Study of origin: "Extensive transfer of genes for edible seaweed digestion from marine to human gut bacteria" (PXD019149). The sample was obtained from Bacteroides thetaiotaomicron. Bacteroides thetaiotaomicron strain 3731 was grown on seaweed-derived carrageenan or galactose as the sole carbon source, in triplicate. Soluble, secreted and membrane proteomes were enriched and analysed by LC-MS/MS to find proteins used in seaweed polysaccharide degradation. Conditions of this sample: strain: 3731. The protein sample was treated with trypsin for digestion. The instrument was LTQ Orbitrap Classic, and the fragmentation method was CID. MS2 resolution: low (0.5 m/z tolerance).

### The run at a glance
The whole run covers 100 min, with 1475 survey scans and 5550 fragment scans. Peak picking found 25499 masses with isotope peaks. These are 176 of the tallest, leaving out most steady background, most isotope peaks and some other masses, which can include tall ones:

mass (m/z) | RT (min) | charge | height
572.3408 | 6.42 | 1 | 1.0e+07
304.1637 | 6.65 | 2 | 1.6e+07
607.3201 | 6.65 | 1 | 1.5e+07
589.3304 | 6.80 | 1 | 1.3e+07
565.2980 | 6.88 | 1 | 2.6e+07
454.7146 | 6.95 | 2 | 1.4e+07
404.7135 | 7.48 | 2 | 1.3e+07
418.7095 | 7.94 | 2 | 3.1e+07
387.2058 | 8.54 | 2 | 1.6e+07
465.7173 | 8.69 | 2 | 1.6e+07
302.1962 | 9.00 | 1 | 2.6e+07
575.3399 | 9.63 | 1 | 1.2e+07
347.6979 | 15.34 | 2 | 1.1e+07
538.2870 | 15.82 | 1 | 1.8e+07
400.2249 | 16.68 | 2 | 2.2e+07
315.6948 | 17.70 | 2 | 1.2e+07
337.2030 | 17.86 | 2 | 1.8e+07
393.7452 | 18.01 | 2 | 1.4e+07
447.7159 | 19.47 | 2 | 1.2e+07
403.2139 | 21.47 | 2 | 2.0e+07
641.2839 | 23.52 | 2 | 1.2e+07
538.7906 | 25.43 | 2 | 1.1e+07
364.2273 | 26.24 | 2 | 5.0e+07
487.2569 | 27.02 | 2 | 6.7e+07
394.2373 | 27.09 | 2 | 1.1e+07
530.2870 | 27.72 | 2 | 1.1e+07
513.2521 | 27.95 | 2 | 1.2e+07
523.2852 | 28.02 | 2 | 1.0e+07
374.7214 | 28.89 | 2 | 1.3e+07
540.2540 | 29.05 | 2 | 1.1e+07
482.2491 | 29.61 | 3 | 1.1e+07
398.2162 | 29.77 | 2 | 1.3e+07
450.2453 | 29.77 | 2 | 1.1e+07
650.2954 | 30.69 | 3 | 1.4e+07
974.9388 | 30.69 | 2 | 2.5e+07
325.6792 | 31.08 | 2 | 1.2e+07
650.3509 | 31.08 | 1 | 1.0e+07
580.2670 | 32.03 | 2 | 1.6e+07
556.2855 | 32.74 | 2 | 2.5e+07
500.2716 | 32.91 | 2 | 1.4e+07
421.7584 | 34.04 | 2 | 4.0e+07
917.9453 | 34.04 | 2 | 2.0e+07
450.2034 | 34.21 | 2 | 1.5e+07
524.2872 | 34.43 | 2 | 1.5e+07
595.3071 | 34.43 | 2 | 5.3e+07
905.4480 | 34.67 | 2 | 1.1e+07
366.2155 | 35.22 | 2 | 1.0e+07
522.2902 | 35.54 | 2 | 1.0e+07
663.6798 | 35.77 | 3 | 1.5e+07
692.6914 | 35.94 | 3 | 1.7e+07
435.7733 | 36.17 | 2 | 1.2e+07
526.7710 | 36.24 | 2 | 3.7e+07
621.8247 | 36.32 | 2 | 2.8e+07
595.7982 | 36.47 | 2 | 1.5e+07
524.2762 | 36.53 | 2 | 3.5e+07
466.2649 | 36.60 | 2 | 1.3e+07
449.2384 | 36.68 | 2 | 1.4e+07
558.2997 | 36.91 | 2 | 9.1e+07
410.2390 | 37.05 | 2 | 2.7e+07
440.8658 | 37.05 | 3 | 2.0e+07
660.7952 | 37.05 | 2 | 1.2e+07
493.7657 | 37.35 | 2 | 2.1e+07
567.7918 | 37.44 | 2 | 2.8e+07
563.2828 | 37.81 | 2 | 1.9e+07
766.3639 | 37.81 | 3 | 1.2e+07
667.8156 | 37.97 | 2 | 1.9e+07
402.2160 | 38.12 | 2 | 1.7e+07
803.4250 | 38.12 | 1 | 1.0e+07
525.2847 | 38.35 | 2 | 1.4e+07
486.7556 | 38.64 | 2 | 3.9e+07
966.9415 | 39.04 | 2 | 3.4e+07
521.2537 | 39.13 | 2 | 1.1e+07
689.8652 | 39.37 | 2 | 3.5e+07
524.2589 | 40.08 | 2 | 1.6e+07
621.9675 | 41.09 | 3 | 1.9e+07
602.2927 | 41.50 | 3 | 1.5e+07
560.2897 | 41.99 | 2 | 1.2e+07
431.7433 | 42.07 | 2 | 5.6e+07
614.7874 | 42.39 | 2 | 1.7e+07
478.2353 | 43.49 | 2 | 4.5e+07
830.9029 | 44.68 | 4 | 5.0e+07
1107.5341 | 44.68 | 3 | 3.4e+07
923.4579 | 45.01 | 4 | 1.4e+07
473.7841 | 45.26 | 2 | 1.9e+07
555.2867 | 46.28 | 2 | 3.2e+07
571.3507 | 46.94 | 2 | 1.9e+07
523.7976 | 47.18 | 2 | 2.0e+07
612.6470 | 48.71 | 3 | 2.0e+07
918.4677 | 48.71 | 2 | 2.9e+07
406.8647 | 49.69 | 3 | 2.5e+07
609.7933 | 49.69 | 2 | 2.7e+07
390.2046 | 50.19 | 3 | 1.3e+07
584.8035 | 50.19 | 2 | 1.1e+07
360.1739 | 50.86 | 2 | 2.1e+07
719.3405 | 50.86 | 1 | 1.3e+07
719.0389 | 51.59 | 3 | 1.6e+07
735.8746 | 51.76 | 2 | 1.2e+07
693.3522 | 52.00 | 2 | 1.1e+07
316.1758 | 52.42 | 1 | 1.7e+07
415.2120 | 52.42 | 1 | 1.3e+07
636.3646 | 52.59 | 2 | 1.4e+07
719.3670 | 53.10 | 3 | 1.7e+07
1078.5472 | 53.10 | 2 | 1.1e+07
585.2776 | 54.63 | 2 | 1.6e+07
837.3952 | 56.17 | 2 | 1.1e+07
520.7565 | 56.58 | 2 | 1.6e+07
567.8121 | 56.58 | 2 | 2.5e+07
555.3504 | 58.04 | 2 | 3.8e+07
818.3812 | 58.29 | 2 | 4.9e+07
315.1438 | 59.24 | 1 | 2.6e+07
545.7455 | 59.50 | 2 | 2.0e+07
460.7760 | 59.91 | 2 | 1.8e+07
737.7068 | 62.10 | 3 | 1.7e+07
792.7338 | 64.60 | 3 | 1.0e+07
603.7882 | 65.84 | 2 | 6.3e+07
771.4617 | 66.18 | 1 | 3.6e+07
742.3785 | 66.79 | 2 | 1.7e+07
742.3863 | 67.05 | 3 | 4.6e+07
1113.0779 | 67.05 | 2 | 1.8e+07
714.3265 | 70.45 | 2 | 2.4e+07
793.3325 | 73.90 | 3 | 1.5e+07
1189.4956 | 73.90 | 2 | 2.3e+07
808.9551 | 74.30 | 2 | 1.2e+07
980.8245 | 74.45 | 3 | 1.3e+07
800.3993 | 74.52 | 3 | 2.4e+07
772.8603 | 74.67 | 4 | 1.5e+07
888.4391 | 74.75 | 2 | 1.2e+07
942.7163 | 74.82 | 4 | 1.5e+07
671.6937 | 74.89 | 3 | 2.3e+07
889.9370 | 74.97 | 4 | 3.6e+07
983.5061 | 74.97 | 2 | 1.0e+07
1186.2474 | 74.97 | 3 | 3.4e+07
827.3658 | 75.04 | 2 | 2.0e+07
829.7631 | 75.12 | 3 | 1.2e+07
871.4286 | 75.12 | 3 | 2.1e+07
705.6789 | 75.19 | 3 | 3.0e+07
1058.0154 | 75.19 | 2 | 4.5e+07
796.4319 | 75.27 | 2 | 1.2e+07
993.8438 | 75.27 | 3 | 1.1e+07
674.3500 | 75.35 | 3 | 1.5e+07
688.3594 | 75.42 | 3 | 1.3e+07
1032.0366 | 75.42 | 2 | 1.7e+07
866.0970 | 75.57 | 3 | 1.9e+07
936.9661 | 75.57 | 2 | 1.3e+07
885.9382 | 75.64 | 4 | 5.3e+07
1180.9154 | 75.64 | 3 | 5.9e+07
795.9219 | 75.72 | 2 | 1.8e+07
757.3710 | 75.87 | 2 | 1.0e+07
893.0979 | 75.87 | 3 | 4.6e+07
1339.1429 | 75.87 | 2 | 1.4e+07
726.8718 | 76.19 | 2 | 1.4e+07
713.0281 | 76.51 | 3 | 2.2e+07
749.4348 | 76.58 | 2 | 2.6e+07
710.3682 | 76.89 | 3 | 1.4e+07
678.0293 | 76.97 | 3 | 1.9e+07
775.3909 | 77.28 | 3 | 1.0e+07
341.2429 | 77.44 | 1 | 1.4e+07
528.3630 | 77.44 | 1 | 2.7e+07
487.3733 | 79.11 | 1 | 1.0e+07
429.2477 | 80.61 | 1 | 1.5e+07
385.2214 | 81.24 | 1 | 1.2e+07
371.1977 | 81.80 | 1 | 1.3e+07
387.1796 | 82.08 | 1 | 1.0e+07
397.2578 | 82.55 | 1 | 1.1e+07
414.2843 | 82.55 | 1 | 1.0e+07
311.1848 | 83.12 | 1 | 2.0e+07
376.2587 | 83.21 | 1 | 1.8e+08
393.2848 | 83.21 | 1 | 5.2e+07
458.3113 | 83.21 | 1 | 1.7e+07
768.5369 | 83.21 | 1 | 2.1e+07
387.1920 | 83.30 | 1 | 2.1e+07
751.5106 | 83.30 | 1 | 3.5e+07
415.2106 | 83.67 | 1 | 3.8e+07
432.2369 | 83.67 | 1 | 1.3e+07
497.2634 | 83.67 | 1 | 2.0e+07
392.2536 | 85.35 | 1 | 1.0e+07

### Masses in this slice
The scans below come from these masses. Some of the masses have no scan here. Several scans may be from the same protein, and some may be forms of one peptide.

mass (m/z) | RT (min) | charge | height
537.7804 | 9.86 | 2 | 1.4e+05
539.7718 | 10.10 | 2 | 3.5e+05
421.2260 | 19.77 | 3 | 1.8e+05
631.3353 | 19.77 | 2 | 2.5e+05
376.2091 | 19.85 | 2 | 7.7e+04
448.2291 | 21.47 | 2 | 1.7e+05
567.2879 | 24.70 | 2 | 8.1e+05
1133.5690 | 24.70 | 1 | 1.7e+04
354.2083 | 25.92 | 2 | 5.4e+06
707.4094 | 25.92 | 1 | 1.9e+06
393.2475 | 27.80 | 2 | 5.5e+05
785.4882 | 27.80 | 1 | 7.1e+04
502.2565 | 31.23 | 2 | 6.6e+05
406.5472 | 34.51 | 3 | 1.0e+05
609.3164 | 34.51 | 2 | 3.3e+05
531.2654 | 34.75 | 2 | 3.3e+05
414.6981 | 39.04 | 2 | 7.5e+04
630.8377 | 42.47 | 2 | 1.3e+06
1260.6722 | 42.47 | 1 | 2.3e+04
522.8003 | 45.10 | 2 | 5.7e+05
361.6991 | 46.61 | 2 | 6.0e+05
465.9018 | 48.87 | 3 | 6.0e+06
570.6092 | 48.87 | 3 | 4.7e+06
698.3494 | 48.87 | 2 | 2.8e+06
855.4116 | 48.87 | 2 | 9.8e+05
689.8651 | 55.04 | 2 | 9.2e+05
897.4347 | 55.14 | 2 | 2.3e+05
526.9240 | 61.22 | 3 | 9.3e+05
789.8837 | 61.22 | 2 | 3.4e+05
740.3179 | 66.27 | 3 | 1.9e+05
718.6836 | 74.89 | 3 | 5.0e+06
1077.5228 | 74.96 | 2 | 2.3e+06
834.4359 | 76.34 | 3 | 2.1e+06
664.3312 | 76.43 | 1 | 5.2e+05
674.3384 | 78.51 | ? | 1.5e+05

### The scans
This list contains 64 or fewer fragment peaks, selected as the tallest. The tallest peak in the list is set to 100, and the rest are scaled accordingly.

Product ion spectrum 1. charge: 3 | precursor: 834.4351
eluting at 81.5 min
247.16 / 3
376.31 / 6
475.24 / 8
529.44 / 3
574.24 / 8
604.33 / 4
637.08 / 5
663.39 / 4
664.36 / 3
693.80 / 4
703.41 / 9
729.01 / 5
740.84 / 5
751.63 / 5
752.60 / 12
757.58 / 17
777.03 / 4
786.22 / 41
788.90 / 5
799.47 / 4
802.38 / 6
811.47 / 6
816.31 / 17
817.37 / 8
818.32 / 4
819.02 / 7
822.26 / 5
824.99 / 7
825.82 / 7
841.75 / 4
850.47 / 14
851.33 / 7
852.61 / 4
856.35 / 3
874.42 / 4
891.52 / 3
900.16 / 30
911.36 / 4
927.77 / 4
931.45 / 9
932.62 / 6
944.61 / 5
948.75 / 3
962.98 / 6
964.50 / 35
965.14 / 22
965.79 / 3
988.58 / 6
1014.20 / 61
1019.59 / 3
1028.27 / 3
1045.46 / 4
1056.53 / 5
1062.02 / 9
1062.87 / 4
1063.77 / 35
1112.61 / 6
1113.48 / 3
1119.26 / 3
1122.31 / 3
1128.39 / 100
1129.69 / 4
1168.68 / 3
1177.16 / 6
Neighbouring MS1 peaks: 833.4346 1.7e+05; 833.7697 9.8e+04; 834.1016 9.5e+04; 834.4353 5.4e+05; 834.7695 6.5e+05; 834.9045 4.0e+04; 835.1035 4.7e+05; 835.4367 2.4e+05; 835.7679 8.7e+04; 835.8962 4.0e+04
Candidate: FVEVVEVEGGALSFADEHVIGVAK
ID confidence: very strong
From: NADH peroxidase (rbr3A, A0A0P0FQ19)
Assigned peaks:
247.16  b2
376.31  b3
475.24  b4
574.24  b5
703.41  b6
729.01  y14^2+
752.60  y22^3+
757.58  y15^2+
786.22  y16^2+
802.38  b7
816.31  b16-H2O^2+
850.47  y17^2+
852.61  y8
900.16  y18^2+
931.45  b8
932.62  b8 M+1
964.50  y19^2+
988.58  b9
1014.20  y20^2+
1045.46  b10
1063.77  y21^2+
1128.39  y22^2+

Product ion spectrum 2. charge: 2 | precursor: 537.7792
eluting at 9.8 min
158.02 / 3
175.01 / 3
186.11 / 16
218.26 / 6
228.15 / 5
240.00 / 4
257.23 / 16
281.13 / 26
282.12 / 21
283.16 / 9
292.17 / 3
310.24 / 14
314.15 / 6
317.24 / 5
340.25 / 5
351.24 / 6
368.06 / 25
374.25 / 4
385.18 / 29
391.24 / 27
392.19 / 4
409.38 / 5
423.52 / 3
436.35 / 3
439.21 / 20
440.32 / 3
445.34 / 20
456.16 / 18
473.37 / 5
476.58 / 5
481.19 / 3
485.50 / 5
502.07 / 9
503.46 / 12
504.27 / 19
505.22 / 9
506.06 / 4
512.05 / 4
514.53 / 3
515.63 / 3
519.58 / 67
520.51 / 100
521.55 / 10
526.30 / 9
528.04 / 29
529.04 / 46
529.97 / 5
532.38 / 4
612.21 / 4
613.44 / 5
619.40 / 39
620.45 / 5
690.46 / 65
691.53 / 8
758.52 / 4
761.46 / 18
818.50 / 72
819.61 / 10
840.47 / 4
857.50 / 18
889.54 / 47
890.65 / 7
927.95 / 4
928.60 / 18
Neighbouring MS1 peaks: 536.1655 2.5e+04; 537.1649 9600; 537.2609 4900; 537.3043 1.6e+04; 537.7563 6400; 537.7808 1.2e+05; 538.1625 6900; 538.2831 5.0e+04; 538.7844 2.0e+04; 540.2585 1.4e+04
Candidate: NAAGAASSQVAK
ID confidence: very strong
From: Peptidase (BatF92_14040, A0A0P0EU13)
Assigned peaks:
186.11  b2
218.26  y2
257.23  b3
310.24  y6^2+
314.15  b4
317.24  y3
368.06  b5-NH3
385.18  b5
439.21  b6-NH3
440.32  b6-NH3 M+1
445.34  y4
456.16  b6
526.30  b7-NH3
529.04  p-H2O^2+
532.38  y5
619.40  y6
620.45  y6 M+1
690.46  y7
691.53  y7 M+1
758.52  b9
761.46  y8
818.50  y9
819.61  y9 M+1
840.47  b10-NH3
857.50  b10
889.54  y10
890.65  y10 M+1
928.60  b11

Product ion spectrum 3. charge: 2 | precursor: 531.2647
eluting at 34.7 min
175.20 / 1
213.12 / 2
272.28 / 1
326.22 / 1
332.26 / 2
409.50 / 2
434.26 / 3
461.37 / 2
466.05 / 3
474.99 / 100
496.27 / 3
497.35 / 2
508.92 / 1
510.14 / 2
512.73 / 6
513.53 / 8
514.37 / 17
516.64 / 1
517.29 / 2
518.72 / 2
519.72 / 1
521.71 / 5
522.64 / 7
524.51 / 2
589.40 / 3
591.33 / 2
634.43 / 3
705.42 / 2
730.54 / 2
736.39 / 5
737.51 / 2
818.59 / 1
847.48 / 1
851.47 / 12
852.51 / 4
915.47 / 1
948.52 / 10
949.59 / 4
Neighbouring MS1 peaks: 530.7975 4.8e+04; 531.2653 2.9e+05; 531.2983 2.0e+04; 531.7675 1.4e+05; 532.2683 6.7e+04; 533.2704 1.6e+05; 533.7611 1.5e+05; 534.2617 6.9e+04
Candidate: IPDFQEGQK
ID confidence: very strong
From: DUF4296 domain-containing protein (BatF92_13850, A0A139JW95)
Assigned peaks:
332.26  y3
474.99  y8^2+
589.40  y5
730.54  b6
736.39  y6
737.51  y6 M+1
851.47  y7
852.51  y7 M+1
915.47  b8
948.52  y8
949.59  y8 M+1

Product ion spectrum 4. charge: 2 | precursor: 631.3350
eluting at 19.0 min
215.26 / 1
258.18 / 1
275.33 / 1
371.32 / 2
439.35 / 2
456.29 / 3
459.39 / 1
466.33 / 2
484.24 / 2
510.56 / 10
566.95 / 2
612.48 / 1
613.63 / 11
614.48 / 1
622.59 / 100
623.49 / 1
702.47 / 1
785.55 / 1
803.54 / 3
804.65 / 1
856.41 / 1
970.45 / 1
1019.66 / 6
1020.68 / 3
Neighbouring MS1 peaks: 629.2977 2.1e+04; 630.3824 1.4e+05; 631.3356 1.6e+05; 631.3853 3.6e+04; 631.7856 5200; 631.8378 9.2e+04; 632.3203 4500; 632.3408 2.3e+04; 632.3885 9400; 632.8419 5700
Candidate: EISETNEAIKK
ID confidence: very strong
From: DUF4296 domain-containing protein (BatF92_13850, A0A139JW95)
Assigned peaks:
215.26  a2
275.33  y2
371.32  y3-NH3
510.56  y9^2+
566.95  y10^2+
622.59  p-H2O^2+
1019.66  y9
1020.68  y9 M+1

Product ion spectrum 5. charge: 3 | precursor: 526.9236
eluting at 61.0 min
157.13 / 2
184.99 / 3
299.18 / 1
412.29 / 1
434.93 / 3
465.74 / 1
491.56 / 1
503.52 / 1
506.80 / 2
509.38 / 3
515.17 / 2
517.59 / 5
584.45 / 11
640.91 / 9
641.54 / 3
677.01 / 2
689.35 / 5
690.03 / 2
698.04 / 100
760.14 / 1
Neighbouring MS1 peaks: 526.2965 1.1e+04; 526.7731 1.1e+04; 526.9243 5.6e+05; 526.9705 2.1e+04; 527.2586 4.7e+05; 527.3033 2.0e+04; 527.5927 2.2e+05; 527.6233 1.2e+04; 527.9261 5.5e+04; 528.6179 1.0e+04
Candidate: ALNLDAIHDTVHEM
ID confidence: strong
From: NADH peroxidase (rbr3A, A0A0P0FQ19)
Assigned peaks:
184.99  b2
434.93  y7^2+
509.38  b5-H2O
517.59  y9-H2O^2+
584.45  y10^2+
640.91  y11^2+
698.04  y12^2+

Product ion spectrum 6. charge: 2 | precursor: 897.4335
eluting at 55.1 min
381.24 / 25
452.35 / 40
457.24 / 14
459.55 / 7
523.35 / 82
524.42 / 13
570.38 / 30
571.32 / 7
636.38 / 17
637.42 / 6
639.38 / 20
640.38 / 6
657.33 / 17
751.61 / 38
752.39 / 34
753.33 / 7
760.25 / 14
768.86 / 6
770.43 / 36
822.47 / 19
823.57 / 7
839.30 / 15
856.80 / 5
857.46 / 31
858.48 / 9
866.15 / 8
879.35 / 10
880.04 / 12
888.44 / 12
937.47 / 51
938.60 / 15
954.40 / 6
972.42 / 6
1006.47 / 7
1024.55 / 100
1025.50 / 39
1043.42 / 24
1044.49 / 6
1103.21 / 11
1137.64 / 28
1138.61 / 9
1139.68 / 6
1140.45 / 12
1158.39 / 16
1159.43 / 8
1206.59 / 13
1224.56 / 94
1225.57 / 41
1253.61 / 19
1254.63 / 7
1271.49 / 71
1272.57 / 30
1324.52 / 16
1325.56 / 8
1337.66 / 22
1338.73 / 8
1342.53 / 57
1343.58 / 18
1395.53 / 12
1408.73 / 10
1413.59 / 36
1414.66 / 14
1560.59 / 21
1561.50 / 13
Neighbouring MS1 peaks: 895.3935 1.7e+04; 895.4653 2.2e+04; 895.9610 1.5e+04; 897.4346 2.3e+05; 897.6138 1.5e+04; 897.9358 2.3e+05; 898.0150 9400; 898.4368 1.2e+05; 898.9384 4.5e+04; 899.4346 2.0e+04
Candidate: DAAQAISLSDADIAAM[+15.9949]SK
ID confidence: weak
Other candidates: DAAQALSLSDADIAAM[+15.9949]SK (weak)
I/L variants: identical fragment masses.
From: Peptidase (BatF92_14040, A0A0P0EU13)
Assigned peaks for the first candidate:
381.24  y3
452.35  y4
457.24  b5
523.35  y5
524.42  y5 M+1
570.38  b6
571.32  b6 M+1
636.38  y6
637.42  y6 M+1
639.38  b7-H2O
657.33  b7
751.61  y7
768.86  y15^2+
770.43  b8
822.47  y8
823.57  y8 M+1
857.46  b9
858.48  b9 M+1
888.44  p-H2O^2+
937.47  y9
938.60  y9 M+1
954.40  b10-H2O
972.42  b10
1006.47  y10-H2O
1024.55  y10
1025.50  y10 M+1
1043.42  b11
1044.49  b11 M+1
1137.64  y11
1138.61  y11 M+1
1140.45  b12-H2O
1158.39  b12
1159.43  b12 M+1
1206.59  y12-H2O
1224.56  y12
1225.57  y12 M+1
1253.61  b13-H2O
1271.49  b13
1272.57  b13 M+1
1337.66  y13
1338.73  y13 M+1
1342.53  b14
1343.58  b14 M+1
1408.73  y14
1413.59  b15
1414.66  b15 M+1
1560.59  b16
1561.50  b16 M+1

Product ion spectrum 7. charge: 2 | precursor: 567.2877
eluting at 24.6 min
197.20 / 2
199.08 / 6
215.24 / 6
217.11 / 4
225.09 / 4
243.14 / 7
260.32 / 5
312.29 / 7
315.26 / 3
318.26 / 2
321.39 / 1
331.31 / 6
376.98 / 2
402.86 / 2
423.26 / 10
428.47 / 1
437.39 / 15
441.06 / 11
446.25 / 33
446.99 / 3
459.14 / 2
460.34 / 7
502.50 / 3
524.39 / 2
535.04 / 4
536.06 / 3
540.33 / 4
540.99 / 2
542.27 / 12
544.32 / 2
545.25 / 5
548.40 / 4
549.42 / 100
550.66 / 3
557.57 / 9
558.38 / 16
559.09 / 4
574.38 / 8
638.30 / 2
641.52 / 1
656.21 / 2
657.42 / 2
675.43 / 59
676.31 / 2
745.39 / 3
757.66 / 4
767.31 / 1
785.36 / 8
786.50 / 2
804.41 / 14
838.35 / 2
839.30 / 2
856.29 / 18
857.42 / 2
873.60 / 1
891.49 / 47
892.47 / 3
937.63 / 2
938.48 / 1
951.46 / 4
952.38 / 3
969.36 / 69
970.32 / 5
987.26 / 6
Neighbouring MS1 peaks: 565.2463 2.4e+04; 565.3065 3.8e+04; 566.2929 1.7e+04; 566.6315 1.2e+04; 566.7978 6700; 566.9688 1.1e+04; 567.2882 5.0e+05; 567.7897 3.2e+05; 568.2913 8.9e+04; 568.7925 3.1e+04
Candidate: EISETNEAIK
ID confidence: very strong
From: DUF4296 domain-containing protein (BatF92_13850, A0A139JW95)
Assigned peaks:
215.24  a2
225.09  b2-H2O
243.14  b2
260.32  y2
312.29  b3-H2O
331.31  y3
402.86  y7^2+
437.39  y8-H2O^2+
446.25  y8^2+
460.34  y4
542.27  b5-H2O
558.38  p-H2O^2+
574.38  y5
675.43  y6
676.31  y6 M+1
785.36  b7-H2O
804.41  y7
856.29  b8-H2O
891.49  y8
892.47  y8 M+1

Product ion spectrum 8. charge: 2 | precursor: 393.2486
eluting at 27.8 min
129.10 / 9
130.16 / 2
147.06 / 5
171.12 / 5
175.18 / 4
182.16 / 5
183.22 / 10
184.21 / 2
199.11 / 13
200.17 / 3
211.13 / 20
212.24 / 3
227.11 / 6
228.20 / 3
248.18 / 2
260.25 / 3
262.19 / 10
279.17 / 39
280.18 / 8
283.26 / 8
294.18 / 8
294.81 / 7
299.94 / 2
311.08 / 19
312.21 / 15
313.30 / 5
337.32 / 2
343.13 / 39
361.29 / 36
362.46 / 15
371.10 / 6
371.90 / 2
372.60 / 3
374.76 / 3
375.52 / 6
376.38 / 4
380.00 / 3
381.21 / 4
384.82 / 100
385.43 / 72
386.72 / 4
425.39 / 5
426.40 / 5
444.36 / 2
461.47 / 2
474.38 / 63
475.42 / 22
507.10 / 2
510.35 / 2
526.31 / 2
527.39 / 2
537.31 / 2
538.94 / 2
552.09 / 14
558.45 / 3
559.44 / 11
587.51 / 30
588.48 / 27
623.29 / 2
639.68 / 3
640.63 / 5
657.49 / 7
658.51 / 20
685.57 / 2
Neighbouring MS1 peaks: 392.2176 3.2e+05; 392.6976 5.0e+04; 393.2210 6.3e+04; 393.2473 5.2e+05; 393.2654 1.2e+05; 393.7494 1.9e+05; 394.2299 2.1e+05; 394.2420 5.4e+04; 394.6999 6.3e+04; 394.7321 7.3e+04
Candidate: TPIIVSR
ID confidence: very strong
From: NfeD family protein (KQP68_21010, A0ABD7U1N6)
Assigned peaks:
171.12  a2
175.18  y1
199.11  b2
262.19  y2
294.18  b3-H2O
312.21  b3
343.13  y6^2+
361.29  y3
425.39  b4
474.38  y4
475.42  y4 M+1
587.51  y5

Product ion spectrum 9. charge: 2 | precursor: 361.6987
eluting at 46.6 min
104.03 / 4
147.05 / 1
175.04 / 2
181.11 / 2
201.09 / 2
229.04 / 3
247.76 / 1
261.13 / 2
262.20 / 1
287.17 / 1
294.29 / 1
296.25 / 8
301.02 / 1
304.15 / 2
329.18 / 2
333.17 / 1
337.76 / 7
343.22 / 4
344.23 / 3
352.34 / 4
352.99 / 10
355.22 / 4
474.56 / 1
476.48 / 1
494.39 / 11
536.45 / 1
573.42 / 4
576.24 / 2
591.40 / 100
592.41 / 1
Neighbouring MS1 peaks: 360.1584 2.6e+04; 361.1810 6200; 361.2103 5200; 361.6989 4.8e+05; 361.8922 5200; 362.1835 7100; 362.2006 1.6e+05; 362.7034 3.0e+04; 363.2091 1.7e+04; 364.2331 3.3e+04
Candidate: no confident match

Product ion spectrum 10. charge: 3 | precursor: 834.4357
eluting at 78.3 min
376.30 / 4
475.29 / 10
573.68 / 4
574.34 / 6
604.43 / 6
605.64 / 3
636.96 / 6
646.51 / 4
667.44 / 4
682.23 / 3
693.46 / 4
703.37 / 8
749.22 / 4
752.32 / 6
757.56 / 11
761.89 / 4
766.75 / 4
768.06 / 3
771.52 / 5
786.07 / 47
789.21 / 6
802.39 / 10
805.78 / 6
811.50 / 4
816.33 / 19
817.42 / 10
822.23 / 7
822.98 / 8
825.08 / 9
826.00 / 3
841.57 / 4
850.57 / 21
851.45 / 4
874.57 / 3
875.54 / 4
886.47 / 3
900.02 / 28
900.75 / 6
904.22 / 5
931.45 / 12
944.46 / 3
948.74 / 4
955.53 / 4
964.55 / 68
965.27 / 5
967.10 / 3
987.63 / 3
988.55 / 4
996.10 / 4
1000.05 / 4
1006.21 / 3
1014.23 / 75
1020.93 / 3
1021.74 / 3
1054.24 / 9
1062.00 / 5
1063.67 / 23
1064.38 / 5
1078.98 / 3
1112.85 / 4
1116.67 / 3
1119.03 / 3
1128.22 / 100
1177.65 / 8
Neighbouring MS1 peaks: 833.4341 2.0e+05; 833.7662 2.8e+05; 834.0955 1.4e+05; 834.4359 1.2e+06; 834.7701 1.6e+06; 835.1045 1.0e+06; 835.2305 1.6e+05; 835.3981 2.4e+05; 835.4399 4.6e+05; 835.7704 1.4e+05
The same precursor as scan 1, but 3 min earlier. Shared peaks include that scan's y15^2+, y16^2+, y17^2+, y18^2+, y19^2+, y20^2+, y21^2+ and y22^2+.
Candidate: FVEVVEVEGGALSFADEHVIGVAK
ID confidence: very strong
From: NADH peroxidase (rbr3A, A0A0P0FQ19)
Assigned peaks:
376.30  b3
475.29  b4
574.34  b5
636.96  y12^2+
693.46  y13^2+
703.37  b6
757.56  y15^2+
786.07  y16^2+
802.39  b7
816.33  b16-H2O^2+
850.57  y17^2+
900.02  y18^2+
931.45  b8
964.55  y19^2+
988.55  b9
1014.23  y20^2+
1063.67  y21^2+
1116.67  b11
1128.22  y22^2+
1177.65  y23^2+

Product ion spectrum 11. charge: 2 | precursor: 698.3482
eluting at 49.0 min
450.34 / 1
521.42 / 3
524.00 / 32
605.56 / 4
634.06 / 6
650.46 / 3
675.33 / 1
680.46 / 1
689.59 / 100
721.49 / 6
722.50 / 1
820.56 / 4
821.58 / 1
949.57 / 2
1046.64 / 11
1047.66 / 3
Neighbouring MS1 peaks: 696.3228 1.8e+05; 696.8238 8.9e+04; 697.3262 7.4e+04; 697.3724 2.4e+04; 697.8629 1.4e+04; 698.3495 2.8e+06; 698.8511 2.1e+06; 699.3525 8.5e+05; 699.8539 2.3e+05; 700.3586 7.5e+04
Candidate: EGYPEVAEAFKR
ID confidence: very strong
From: NADH peroxidase (rbr3A, A0A0P0FQ19)
Assigned peaks:
450.34  y3
521.42  y4
524.00  y9^2+
605.56  y10^2+
634.06  y11^2+
650.46  y5
675.33  b6
689.59  p-H2O^2+
721.49  y6
722.50  y6 M+1
820.56  y7
821.58  y7 M+1
949.57  y8
1046.64  y9
1047.66  y9 M+1

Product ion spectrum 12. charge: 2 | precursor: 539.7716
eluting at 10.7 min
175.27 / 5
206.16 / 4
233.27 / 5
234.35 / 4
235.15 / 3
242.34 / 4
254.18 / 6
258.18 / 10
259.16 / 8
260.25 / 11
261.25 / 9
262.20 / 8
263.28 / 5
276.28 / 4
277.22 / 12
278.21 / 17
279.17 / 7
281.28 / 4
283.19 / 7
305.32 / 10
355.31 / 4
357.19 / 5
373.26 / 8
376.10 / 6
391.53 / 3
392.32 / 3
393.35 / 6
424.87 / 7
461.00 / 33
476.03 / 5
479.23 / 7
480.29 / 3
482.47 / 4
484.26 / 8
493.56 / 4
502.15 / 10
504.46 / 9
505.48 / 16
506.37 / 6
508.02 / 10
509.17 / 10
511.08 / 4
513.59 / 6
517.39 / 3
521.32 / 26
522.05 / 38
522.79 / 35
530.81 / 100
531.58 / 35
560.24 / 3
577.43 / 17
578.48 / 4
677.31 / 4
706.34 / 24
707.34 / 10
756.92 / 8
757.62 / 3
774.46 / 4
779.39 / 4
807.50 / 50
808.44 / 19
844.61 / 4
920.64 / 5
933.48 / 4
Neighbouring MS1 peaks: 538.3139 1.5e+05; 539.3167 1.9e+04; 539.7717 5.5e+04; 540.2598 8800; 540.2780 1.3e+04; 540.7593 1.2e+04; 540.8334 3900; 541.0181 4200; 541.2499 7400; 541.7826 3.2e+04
Candidate: GTITENSASAK
ID confidence: very strong
From: Chromosome partition protein Smc (PO127_11245, A0AAP3SDW5)
Assigned peaks:
254.18  b3-H2O
305.32  y3
355.31  b4-H2O
373.26  b4
461.00  y9^2+
484.26  b5-H2O
530.81  p-H2O^2+
577.43  y6
578.48  y6 M+1
706.34  y7
707.34  y7 M+1
774.46  b8
807.50  y8
808.44  y8 M+1
920.64  y9

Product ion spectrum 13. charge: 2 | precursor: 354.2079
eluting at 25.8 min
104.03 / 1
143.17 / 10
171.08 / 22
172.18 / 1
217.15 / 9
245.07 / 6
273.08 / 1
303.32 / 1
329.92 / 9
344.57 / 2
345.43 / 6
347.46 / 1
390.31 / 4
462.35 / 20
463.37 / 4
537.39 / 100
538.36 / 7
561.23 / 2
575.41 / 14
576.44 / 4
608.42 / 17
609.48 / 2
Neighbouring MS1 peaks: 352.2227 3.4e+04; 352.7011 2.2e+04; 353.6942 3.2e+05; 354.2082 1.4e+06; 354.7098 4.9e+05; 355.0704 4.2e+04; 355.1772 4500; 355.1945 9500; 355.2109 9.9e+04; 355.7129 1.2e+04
Candidate: VAFSGVK
ID confidence: very strong
From: Calycin-like domain-containing protein (PO127_16420, A0AAP3SH00)
Assigned peaks:
143.17  a2
171.08  b2
303.32  y3
345.43  p-H2O^2+
390.31  y4
462.35  b5
463.37  b5 M+1
537.39  y5
538.36  y5 M+1
608.42  y6
609.48  y6 M+1

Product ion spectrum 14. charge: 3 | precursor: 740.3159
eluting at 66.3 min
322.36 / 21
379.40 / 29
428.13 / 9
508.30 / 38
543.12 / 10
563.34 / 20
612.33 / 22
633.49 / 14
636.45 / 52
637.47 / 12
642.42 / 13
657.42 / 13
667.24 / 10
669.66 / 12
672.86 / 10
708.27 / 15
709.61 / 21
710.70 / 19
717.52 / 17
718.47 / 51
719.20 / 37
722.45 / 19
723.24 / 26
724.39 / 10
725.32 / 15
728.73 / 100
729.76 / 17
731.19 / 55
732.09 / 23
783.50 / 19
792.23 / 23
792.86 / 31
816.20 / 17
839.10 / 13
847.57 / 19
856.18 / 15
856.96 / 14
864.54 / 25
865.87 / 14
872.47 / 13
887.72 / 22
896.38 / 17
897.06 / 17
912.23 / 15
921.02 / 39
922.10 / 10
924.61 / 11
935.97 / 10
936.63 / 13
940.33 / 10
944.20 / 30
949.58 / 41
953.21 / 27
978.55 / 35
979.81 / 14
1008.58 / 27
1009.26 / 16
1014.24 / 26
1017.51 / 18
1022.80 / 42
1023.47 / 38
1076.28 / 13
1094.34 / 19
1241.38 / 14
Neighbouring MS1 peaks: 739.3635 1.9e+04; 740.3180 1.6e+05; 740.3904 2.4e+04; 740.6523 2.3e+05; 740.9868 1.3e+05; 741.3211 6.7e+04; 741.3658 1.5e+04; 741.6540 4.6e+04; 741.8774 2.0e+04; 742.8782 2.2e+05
Candidate: NAELDDM[+15.9949]MGTFNEVQEGFR
ID confidence: moderate
Other candidates: NAELDDMM[+15.9949]GTFNEVQEGFR (very weak)
The doubt is over which residue is modified.
From: Chromosome partition protein Smc (PO127_11245, A0AAP3SDW5)
Assigned peaks for the first candidate:
322.36  y2
379.40  y3
508.30  y4
563.34  y9^2+
612.33  b11-H2O^2+
636.45  y5
637.47  y5 M+1
642.42  y11^2+
708.27  y12^2+
717.52  y6-H2O
718.47  y6-NH3
783.50  b14-H2O^2+
839.10  y14^2+
847.57  b15-H2O^2+ or y7-NH3
864.54  y7
921.02  b16^2+
944.20  y16-H2O^2+
949.58  b17^2+
953.21  y16^2+
978.55  y8
1014.24  b18-H2O^2+
1017.51  y17^2+
1022.80  b18^2+

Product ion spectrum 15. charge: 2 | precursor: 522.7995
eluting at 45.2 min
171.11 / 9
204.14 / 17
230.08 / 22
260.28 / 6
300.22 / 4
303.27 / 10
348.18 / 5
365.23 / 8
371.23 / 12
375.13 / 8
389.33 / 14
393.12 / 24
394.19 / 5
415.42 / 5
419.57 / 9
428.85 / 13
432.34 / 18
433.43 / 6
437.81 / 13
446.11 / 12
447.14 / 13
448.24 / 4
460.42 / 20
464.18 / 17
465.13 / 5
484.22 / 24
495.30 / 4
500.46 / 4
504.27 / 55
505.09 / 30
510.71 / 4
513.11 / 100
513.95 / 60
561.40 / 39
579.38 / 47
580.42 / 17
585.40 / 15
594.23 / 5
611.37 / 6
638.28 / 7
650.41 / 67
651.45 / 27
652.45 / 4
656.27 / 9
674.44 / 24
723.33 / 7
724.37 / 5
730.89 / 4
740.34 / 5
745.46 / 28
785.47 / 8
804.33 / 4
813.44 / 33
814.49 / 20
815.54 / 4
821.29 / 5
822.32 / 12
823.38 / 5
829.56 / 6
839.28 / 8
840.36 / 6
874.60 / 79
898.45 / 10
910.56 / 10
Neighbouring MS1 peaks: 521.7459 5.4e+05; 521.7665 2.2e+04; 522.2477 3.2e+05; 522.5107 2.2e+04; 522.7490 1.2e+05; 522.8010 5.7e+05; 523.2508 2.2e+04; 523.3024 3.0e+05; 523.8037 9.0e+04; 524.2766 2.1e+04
Candidate: AVEALTAELK
ID confidence: very strong
From: Chromosome partition protein Smc (PO127_11245, A0AAP3SDW5)
Assigned peaks:
171.11  b2
260.28  y2
300.22  b3
371.23  b4
389.33  y3
437.81  y8^2+
460.42  y4
484.22  b5
561.40  y5
585.40  b6
674.44  y6
745.46  y7
785.47  b8
874.60  y8
898.45  b9

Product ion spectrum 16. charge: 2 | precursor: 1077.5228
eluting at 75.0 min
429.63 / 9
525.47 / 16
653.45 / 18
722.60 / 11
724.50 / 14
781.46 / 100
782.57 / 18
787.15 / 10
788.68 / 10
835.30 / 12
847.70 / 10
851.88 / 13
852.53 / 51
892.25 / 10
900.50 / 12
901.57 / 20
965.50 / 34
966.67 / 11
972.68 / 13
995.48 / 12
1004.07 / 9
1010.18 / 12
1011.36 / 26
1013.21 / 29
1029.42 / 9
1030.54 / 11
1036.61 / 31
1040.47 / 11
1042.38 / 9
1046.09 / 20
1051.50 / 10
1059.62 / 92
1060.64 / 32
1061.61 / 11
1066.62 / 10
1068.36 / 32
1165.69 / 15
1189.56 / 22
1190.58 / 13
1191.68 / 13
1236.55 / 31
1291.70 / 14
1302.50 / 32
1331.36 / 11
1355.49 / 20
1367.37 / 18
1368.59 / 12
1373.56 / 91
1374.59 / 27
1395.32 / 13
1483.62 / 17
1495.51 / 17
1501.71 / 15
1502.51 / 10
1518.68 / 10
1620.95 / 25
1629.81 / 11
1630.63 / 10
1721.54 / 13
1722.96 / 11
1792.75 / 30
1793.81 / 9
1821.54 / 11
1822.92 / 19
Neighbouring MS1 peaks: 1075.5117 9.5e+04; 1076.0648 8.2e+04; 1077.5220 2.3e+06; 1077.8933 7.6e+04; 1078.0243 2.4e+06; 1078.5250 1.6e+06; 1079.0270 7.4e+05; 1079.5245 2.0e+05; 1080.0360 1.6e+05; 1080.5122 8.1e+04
Candidate: LTDSELGAMAEALAGAQYSQK
ID confidence: very strong
From: Peptidase (BatF92_14040, A0A0P0EU13)
Assigned peaks:
525.47  y4
653.45  y5
724.50  y6
781.46  y7
782.57  y7 M+1
787.15  b8
835.30  y8-NH3
852.53  y8
900.50  b9-H2O
965.50  y9
966.67  y9 M+1
1036.61  y10
1068.36  p-H2O^2+
1165.69  y11
1189.56  b12
1190.58  b12 M+1
1236.55  y12
1302.50  b13
1355.49  b14-H2O
1373.56  b14
1374.59  b14 M+1
1483.62  b16-H2O
1495.51  y15
1501.71  b16
1629.81  b17
1630.63  b17 M+1
1792.75  b18
1793.81  b18 M+1

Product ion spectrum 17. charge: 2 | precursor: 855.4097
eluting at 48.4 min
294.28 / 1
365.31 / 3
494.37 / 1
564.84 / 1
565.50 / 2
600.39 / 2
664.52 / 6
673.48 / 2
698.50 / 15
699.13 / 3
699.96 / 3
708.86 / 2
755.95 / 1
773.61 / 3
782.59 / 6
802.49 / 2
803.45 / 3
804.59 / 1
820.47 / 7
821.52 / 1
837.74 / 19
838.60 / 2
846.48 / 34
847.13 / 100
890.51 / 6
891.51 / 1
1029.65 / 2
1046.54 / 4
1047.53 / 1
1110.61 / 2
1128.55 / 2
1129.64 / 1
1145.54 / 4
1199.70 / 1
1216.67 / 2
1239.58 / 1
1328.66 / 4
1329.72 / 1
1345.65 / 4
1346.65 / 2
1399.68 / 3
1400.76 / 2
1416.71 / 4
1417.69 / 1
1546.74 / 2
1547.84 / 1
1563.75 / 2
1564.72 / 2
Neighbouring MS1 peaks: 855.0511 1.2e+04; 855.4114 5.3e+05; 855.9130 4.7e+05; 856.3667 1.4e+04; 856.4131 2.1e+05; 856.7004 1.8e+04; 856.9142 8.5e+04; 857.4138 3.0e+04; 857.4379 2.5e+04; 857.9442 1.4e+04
Candidate: QADREGYPEVAEAFK
ID confidence: very strong
From: NADH peroxidase (rbr3A, A0A0P0FQ19)
Assigned peaks:
294.28  y2
365.31  y3
494.37  y4
565.50  y5
600.39  b5
664.52  y6
698.50  y12^2+
803.45  b7-NH3
804.59  b7-NH3 M+1
820.47  b7
821.52  b7 M+1
846.48  p-H2O^2+
890.51  y8
891.51  y8 M+1
1029.65  b9-NH3
1046.54  b9
1047.53  b9 M+1
1145.54  b10
1216.67  b11
1328.66  b12-NH3
1329.72  b12-NH3 M+1
1345.65  b12
1346.65  b12 M+1
1399.68  b13-NH3
1400.76  b13-NH3 M+1
1416.71  b13
1417.69  b13 M+1
1546.74  b14-NH3
1547.84  b14-NH3 M+1

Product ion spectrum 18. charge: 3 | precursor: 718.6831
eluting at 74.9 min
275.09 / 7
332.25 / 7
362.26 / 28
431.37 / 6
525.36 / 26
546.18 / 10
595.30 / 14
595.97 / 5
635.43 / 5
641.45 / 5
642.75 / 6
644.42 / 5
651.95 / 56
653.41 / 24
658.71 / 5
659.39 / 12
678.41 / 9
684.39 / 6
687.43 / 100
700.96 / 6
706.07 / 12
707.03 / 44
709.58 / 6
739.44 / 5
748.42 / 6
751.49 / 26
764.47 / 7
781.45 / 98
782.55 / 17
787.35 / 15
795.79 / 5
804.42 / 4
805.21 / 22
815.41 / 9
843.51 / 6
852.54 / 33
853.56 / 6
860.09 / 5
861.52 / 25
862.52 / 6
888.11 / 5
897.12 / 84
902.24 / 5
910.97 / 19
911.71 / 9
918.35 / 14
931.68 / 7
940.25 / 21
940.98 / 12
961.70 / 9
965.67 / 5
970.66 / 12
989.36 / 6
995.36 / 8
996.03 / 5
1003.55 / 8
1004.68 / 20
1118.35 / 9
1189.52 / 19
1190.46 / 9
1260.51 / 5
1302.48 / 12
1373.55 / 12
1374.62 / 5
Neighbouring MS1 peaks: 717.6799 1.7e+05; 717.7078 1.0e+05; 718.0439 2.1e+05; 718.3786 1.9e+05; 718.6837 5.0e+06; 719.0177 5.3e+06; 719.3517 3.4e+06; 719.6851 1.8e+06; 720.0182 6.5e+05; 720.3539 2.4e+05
Same neutral mass as scan 16, at another charge and at about the same time. Shared peaks include scan 16's b12, b13, b14, y4, y5, y7, y8 and y9.
Candidate: LTDSELGAMAEALAGAQYSQK
ID confidence: very strong
From: Peptidase (BatF92_14040, A0A0P0EU13)
Assigned peaks:
275.09  y2
362.26  y3
525.36  y4
546.18  b5
595.30  b12^2+
635.43  y5-H2O
641.45  b6-H2O
651.95  b13^2+
653.41  y5
659.39  b6
678.41  b14-H2O^2+
684.39  y13^2+
687.43  b14^2+
707.03  b15-H2O^2+
739.44  y15-H2O^2+
748.42  y15^2+
751.49  b16^2+
764.47  y7-NH3
781.45  y7
782.55  y7 M+1
787.35  b8
805.21  y16^2+
815.41  b17^2+
852.54  y8
853.56  y8 M+1
888.11  b18-H2O^2+
897.12  b18^2+
918.35  b9
931.68  b19-H2O^2+
961.70  y19-H2O^2+
965.67  y9
970.66  y19^2+
989.36  b10
1004.68  b20^2+
1118.35  b11
1189.52  b12
1190.46  b12 M+1
1302.48  b13
1373.55  b14
1374.62  b14 M+1

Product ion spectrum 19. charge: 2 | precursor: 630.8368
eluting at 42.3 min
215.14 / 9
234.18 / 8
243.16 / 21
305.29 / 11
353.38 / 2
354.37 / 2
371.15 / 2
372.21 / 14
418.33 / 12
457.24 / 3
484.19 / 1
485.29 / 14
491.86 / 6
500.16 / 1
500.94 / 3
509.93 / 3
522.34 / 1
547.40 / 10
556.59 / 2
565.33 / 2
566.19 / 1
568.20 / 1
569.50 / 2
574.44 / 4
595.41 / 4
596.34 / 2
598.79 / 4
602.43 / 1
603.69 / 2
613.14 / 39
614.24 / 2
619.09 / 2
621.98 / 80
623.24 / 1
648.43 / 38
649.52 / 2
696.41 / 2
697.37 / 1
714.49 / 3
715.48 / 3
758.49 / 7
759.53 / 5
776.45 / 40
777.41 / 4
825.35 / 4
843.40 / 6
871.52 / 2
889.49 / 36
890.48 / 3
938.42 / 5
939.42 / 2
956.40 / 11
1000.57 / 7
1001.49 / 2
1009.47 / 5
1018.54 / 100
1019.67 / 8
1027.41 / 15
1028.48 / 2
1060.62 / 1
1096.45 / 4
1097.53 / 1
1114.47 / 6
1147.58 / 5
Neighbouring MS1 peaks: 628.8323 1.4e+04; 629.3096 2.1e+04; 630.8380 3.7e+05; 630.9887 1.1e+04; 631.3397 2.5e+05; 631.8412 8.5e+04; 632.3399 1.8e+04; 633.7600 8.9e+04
Candidate: IEELQTELASK
ID confidence: very strong
From: Chromosome partition protein Smc (PO127_11245, A0AAP3SDW5)
Assigned peaks:
215.14  a2
234.18  y2
243.16  b2
305.29  y3
372.21  b3
418.33  y4
457.24  a4
485.29  b4
509.93  y9^2+
547.40  y5
565.33  y10-H2O^2+
574.44  y10^2+
595.41  b5-H2O
621.98  p-H2O^2+
648.43  y6
649.52  y6 M+1
696.41  b6-H2O
714.49  b6
758.49  y7-H2O
776.45  y7
777.41  y7 M+1
825.35  b7-H2O
843.40  b7
871.52  y8-H2O
889.49  y8
890.48  y8 M+1
938.42  b8-H2O
956.40  b8
1000.57  y9-H2O
1009.47  b9-H2O
1018.54  y9
1019.67  y9 M+1
1027.41  b9
1028.48  b9 M+1
1114.47  b10
1147.58  y10

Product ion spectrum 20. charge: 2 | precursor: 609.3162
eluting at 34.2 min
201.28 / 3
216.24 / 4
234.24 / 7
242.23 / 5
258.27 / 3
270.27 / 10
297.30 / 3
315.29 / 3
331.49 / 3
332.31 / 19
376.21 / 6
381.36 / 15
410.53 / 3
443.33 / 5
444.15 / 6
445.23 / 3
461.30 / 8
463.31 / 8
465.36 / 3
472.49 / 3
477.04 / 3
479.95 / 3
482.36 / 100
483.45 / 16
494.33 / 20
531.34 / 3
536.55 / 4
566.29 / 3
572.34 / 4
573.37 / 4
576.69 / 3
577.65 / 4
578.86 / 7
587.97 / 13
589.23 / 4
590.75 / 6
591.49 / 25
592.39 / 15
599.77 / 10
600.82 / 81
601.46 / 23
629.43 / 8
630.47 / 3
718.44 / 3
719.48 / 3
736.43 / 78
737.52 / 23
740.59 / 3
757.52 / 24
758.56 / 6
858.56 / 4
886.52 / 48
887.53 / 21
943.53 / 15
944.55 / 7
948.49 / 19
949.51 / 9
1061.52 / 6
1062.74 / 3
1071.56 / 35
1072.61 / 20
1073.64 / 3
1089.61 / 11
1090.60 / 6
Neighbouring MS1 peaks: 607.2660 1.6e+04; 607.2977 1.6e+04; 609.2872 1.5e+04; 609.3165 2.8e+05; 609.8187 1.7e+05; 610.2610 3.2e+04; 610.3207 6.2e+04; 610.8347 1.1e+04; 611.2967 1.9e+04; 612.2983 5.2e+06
Against scan 3, the neutral mass is about 156.10 Da heavier. Recurring here: that scan's y3, y6 and y8. Moved by the same mass: that scan's b6 to 886.52 (b7 here), b8 to 1071.56 (b9 here).
Candidate: RIPDFQEGQK
ID confidence: very strong
From: DUF4296 domain-containing protein (BatF92_13850, A0A139JW95)
Assigned peaks:
242.23  a2
258.27  y2-NH3
270.27  b2
332.31  y3
443.33  y4-H2O
461.30  y4
465.36  b4-NH3
482.36  b4
483.45  b4 M+1
531.34  y9^2+
572.34  y5-NH3
629.43  b5
630.47  b5 M+1
718.44  y6-H2O
736.43  y6
737.52  y6 M+1
757.52  b6
758.56  b6 M+1
858.56  a7
886.52  b7
887.53  b7 M+1
943.53  b8
944.55  b8 M+1
948.49  y8
949.51  y8 M+1
1061.52  y9
1071.56  b9
1072.61  b9 M+1

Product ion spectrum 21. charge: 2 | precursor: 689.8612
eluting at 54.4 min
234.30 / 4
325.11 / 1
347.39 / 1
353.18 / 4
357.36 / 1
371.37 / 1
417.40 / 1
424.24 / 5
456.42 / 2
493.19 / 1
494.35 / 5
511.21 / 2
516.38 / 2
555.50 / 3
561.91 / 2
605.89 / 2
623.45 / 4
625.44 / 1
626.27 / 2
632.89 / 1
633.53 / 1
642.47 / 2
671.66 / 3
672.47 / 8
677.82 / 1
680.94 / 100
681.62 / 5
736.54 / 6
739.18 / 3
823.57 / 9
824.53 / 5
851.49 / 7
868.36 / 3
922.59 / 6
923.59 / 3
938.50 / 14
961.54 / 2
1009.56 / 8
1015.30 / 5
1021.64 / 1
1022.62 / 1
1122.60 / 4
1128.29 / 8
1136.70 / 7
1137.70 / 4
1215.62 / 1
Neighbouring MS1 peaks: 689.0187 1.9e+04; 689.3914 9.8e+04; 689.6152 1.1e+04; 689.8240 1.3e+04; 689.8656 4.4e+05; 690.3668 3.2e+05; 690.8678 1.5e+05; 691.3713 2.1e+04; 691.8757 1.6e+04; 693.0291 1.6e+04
Candidate: QQIASDIEFISK
ID confidence: very strong
From: Chromosome partition protein Smc (PO127_11245, A0AAP3SDW5)
Assigned peaks:
234.30  y2
353.18  b3-NH3
424.24  b4-NH3
494.35  y4
511.21  b5-NH3
561.91  y10^2+
623.45  y5
626.27  b6-NH3
680.94  p-H2O^2+
736.54  y6
851.49  y7
868.36  b8-NH3
938.50  y8
1009.56  y9
1122.60  y10

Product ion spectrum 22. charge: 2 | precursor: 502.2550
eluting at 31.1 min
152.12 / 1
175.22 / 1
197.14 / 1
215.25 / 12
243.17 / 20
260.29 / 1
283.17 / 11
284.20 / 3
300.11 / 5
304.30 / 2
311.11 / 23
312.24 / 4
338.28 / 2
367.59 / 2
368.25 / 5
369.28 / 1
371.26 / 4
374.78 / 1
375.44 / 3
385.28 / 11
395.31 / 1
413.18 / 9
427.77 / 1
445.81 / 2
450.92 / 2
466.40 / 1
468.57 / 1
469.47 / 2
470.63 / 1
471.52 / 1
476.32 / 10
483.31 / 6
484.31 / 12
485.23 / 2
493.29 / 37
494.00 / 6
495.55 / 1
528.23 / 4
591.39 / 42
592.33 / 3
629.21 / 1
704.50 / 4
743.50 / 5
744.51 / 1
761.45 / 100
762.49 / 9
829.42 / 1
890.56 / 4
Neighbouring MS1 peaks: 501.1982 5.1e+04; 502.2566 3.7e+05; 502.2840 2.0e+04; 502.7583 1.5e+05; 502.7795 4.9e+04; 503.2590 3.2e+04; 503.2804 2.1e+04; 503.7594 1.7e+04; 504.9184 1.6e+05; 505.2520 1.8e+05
Candidate: LEGIDTAER
ID confidence: very strong
From: Ribosome maturation factor RimM (rimM, Q8A682)
Assigned peaks:
215.25  a2
243.17  b2
283.17  b3-NH3
300.11  b3
375.44  y3
385.28  a4
413.18  b4
476.32  y4
493.29  p-H2O^2+
528.23  b5
591.39  y5
592.33  y5 M+1
704.50  y6
743.50  y7-H2O
761.45  y7
762.49  y7 M+1
890.56  y8

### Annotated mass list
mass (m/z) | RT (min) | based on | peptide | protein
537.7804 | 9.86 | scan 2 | NAAGAASSQVAK | Peptidase (A0A0P0EU13)
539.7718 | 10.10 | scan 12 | GTITENSASAK | Chromosome partition protein Smc (A0AAP3SDW5)
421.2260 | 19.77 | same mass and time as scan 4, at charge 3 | EISETNEAIKK | DUF4296 domain-containing protein (A0A139JW95)
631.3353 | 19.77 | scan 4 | EISETNEAIKK | DUF4296 domain-containing protein (A0A139JW95)
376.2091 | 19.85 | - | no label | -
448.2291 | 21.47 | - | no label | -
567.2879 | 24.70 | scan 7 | EISETNEAIK | DUF4296 domain-containing protein (A0A139JW95)
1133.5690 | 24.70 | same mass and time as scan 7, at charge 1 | EISETNEAIK | DUF4296 domain-containing protein (A0A139JW95)
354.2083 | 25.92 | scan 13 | VAFSGVK | Calycin-like domain-containing protein (A0AAP3SH00)
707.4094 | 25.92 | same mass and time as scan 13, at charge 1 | VAFSGVK | Calycin-like domain-containing protein (A0AAP3SH00)
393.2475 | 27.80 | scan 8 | TPIIVSR | NfeD family protein (A0ABD7U1N6)
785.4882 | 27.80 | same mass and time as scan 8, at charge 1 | TPIIVSR | NfeD family protein (A0ABD7U1N6)
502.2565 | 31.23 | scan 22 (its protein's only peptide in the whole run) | LEGIDTAER | rimM (rests on one peptide)
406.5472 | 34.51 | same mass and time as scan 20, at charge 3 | RIPDFQEGQK | DUF4296 domain-containing protein (A0A139JW95)
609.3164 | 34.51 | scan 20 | RIPDFQEGQK | DUF4296 domain-containing protein (A0A139JW95)
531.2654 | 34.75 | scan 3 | IPDFQEGQK | DUF4296 domain-containing protein (A0A139JW95)
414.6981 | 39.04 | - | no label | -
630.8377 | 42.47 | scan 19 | IEELQTELASK | Chromosome partition protein Smc (A0AAP3SDW5)
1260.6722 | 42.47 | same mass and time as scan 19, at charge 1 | IEELQTELASK | Chromosome partition protein Smc (A0AAP3SDW5)
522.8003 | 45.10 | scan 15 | AVEALTAELK | Chromosome partition protein Smc (A0AAP3SDW5)
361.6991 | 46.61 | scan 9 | no label | -
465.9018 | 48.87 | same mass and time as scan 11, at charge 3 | EGYPEVAEAFKR | rbr3A
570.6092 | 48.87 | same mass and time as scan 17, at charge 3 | QADREGYPEVAEAFK | rbr3A
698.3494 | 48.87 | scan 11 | EGYPEVAEAFKR | rbr3A
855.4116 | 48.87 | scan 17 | QADREGYPEVAEAFK | rbr3A
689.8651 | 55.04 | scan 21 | QQIASDIEFISK | Chromosome partition protein Smc (A0AAP3SDW5)
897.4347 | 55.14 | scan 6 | DAAQAISLSDADIAAM[+15.9949]SK (I or L uncertain) | Peptidase (A0A0P0EU13)
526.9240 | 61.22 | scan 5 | ALNLDAIHDTVHEM | rbr3A
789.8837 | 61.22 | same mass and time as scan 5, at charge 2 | ALNLDAIHDTVHEM | rbr3A
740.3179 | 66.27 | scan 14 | NAELDDM[+15.9949]MGTFNEVQEGFR (site uncertain) | Chromosome partition protein Smc (A0AAP3SDW5)
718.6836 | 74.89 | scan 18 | LTDSELGAMAEALAGAQYSQK | Peptidase (A0A0P0EU13)
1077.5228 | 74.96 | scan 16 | LTDSELGAMAEALAGAQYSQK | Peptidase (A0A0P0EU13)
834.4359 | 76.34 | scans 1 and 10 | FVEVVEVEGGALSFADEHVIGVAK | rbr3A
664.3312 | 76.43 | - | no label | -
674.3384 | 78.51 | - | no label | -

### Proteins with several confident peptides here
- Scans 1, 5, 10, 11 and 17: 4 peptides of NADH peroxidase (rbr3A, A0A0P0FQ19). These scans cover residues 32-55, 85-100 and 150-163 of its 186 residues.
- Scans 2, 6, 16 and 18: 3 peptides of Peptidase (BatF92_14040, A0A0P0EU13). These scans cover residues 39-56 and 160-192 of its 261 residues.
- Scans 3, 4, 7 and 20: 4 peptides of DUF4296 domain-containing protein (BatF92_13850, A0A139JW95). These scans cover residues 102-112 and 122-131 of its 132 residues.
- Scans 12, 14, 15, 19 and 21: 5 peptides of Chromosome partition protein Smc (PO127_11245, A0AAP3SDW5). These scans cover residues 41-59, 73-95, 124-133 and 139-149 of its 284 residues.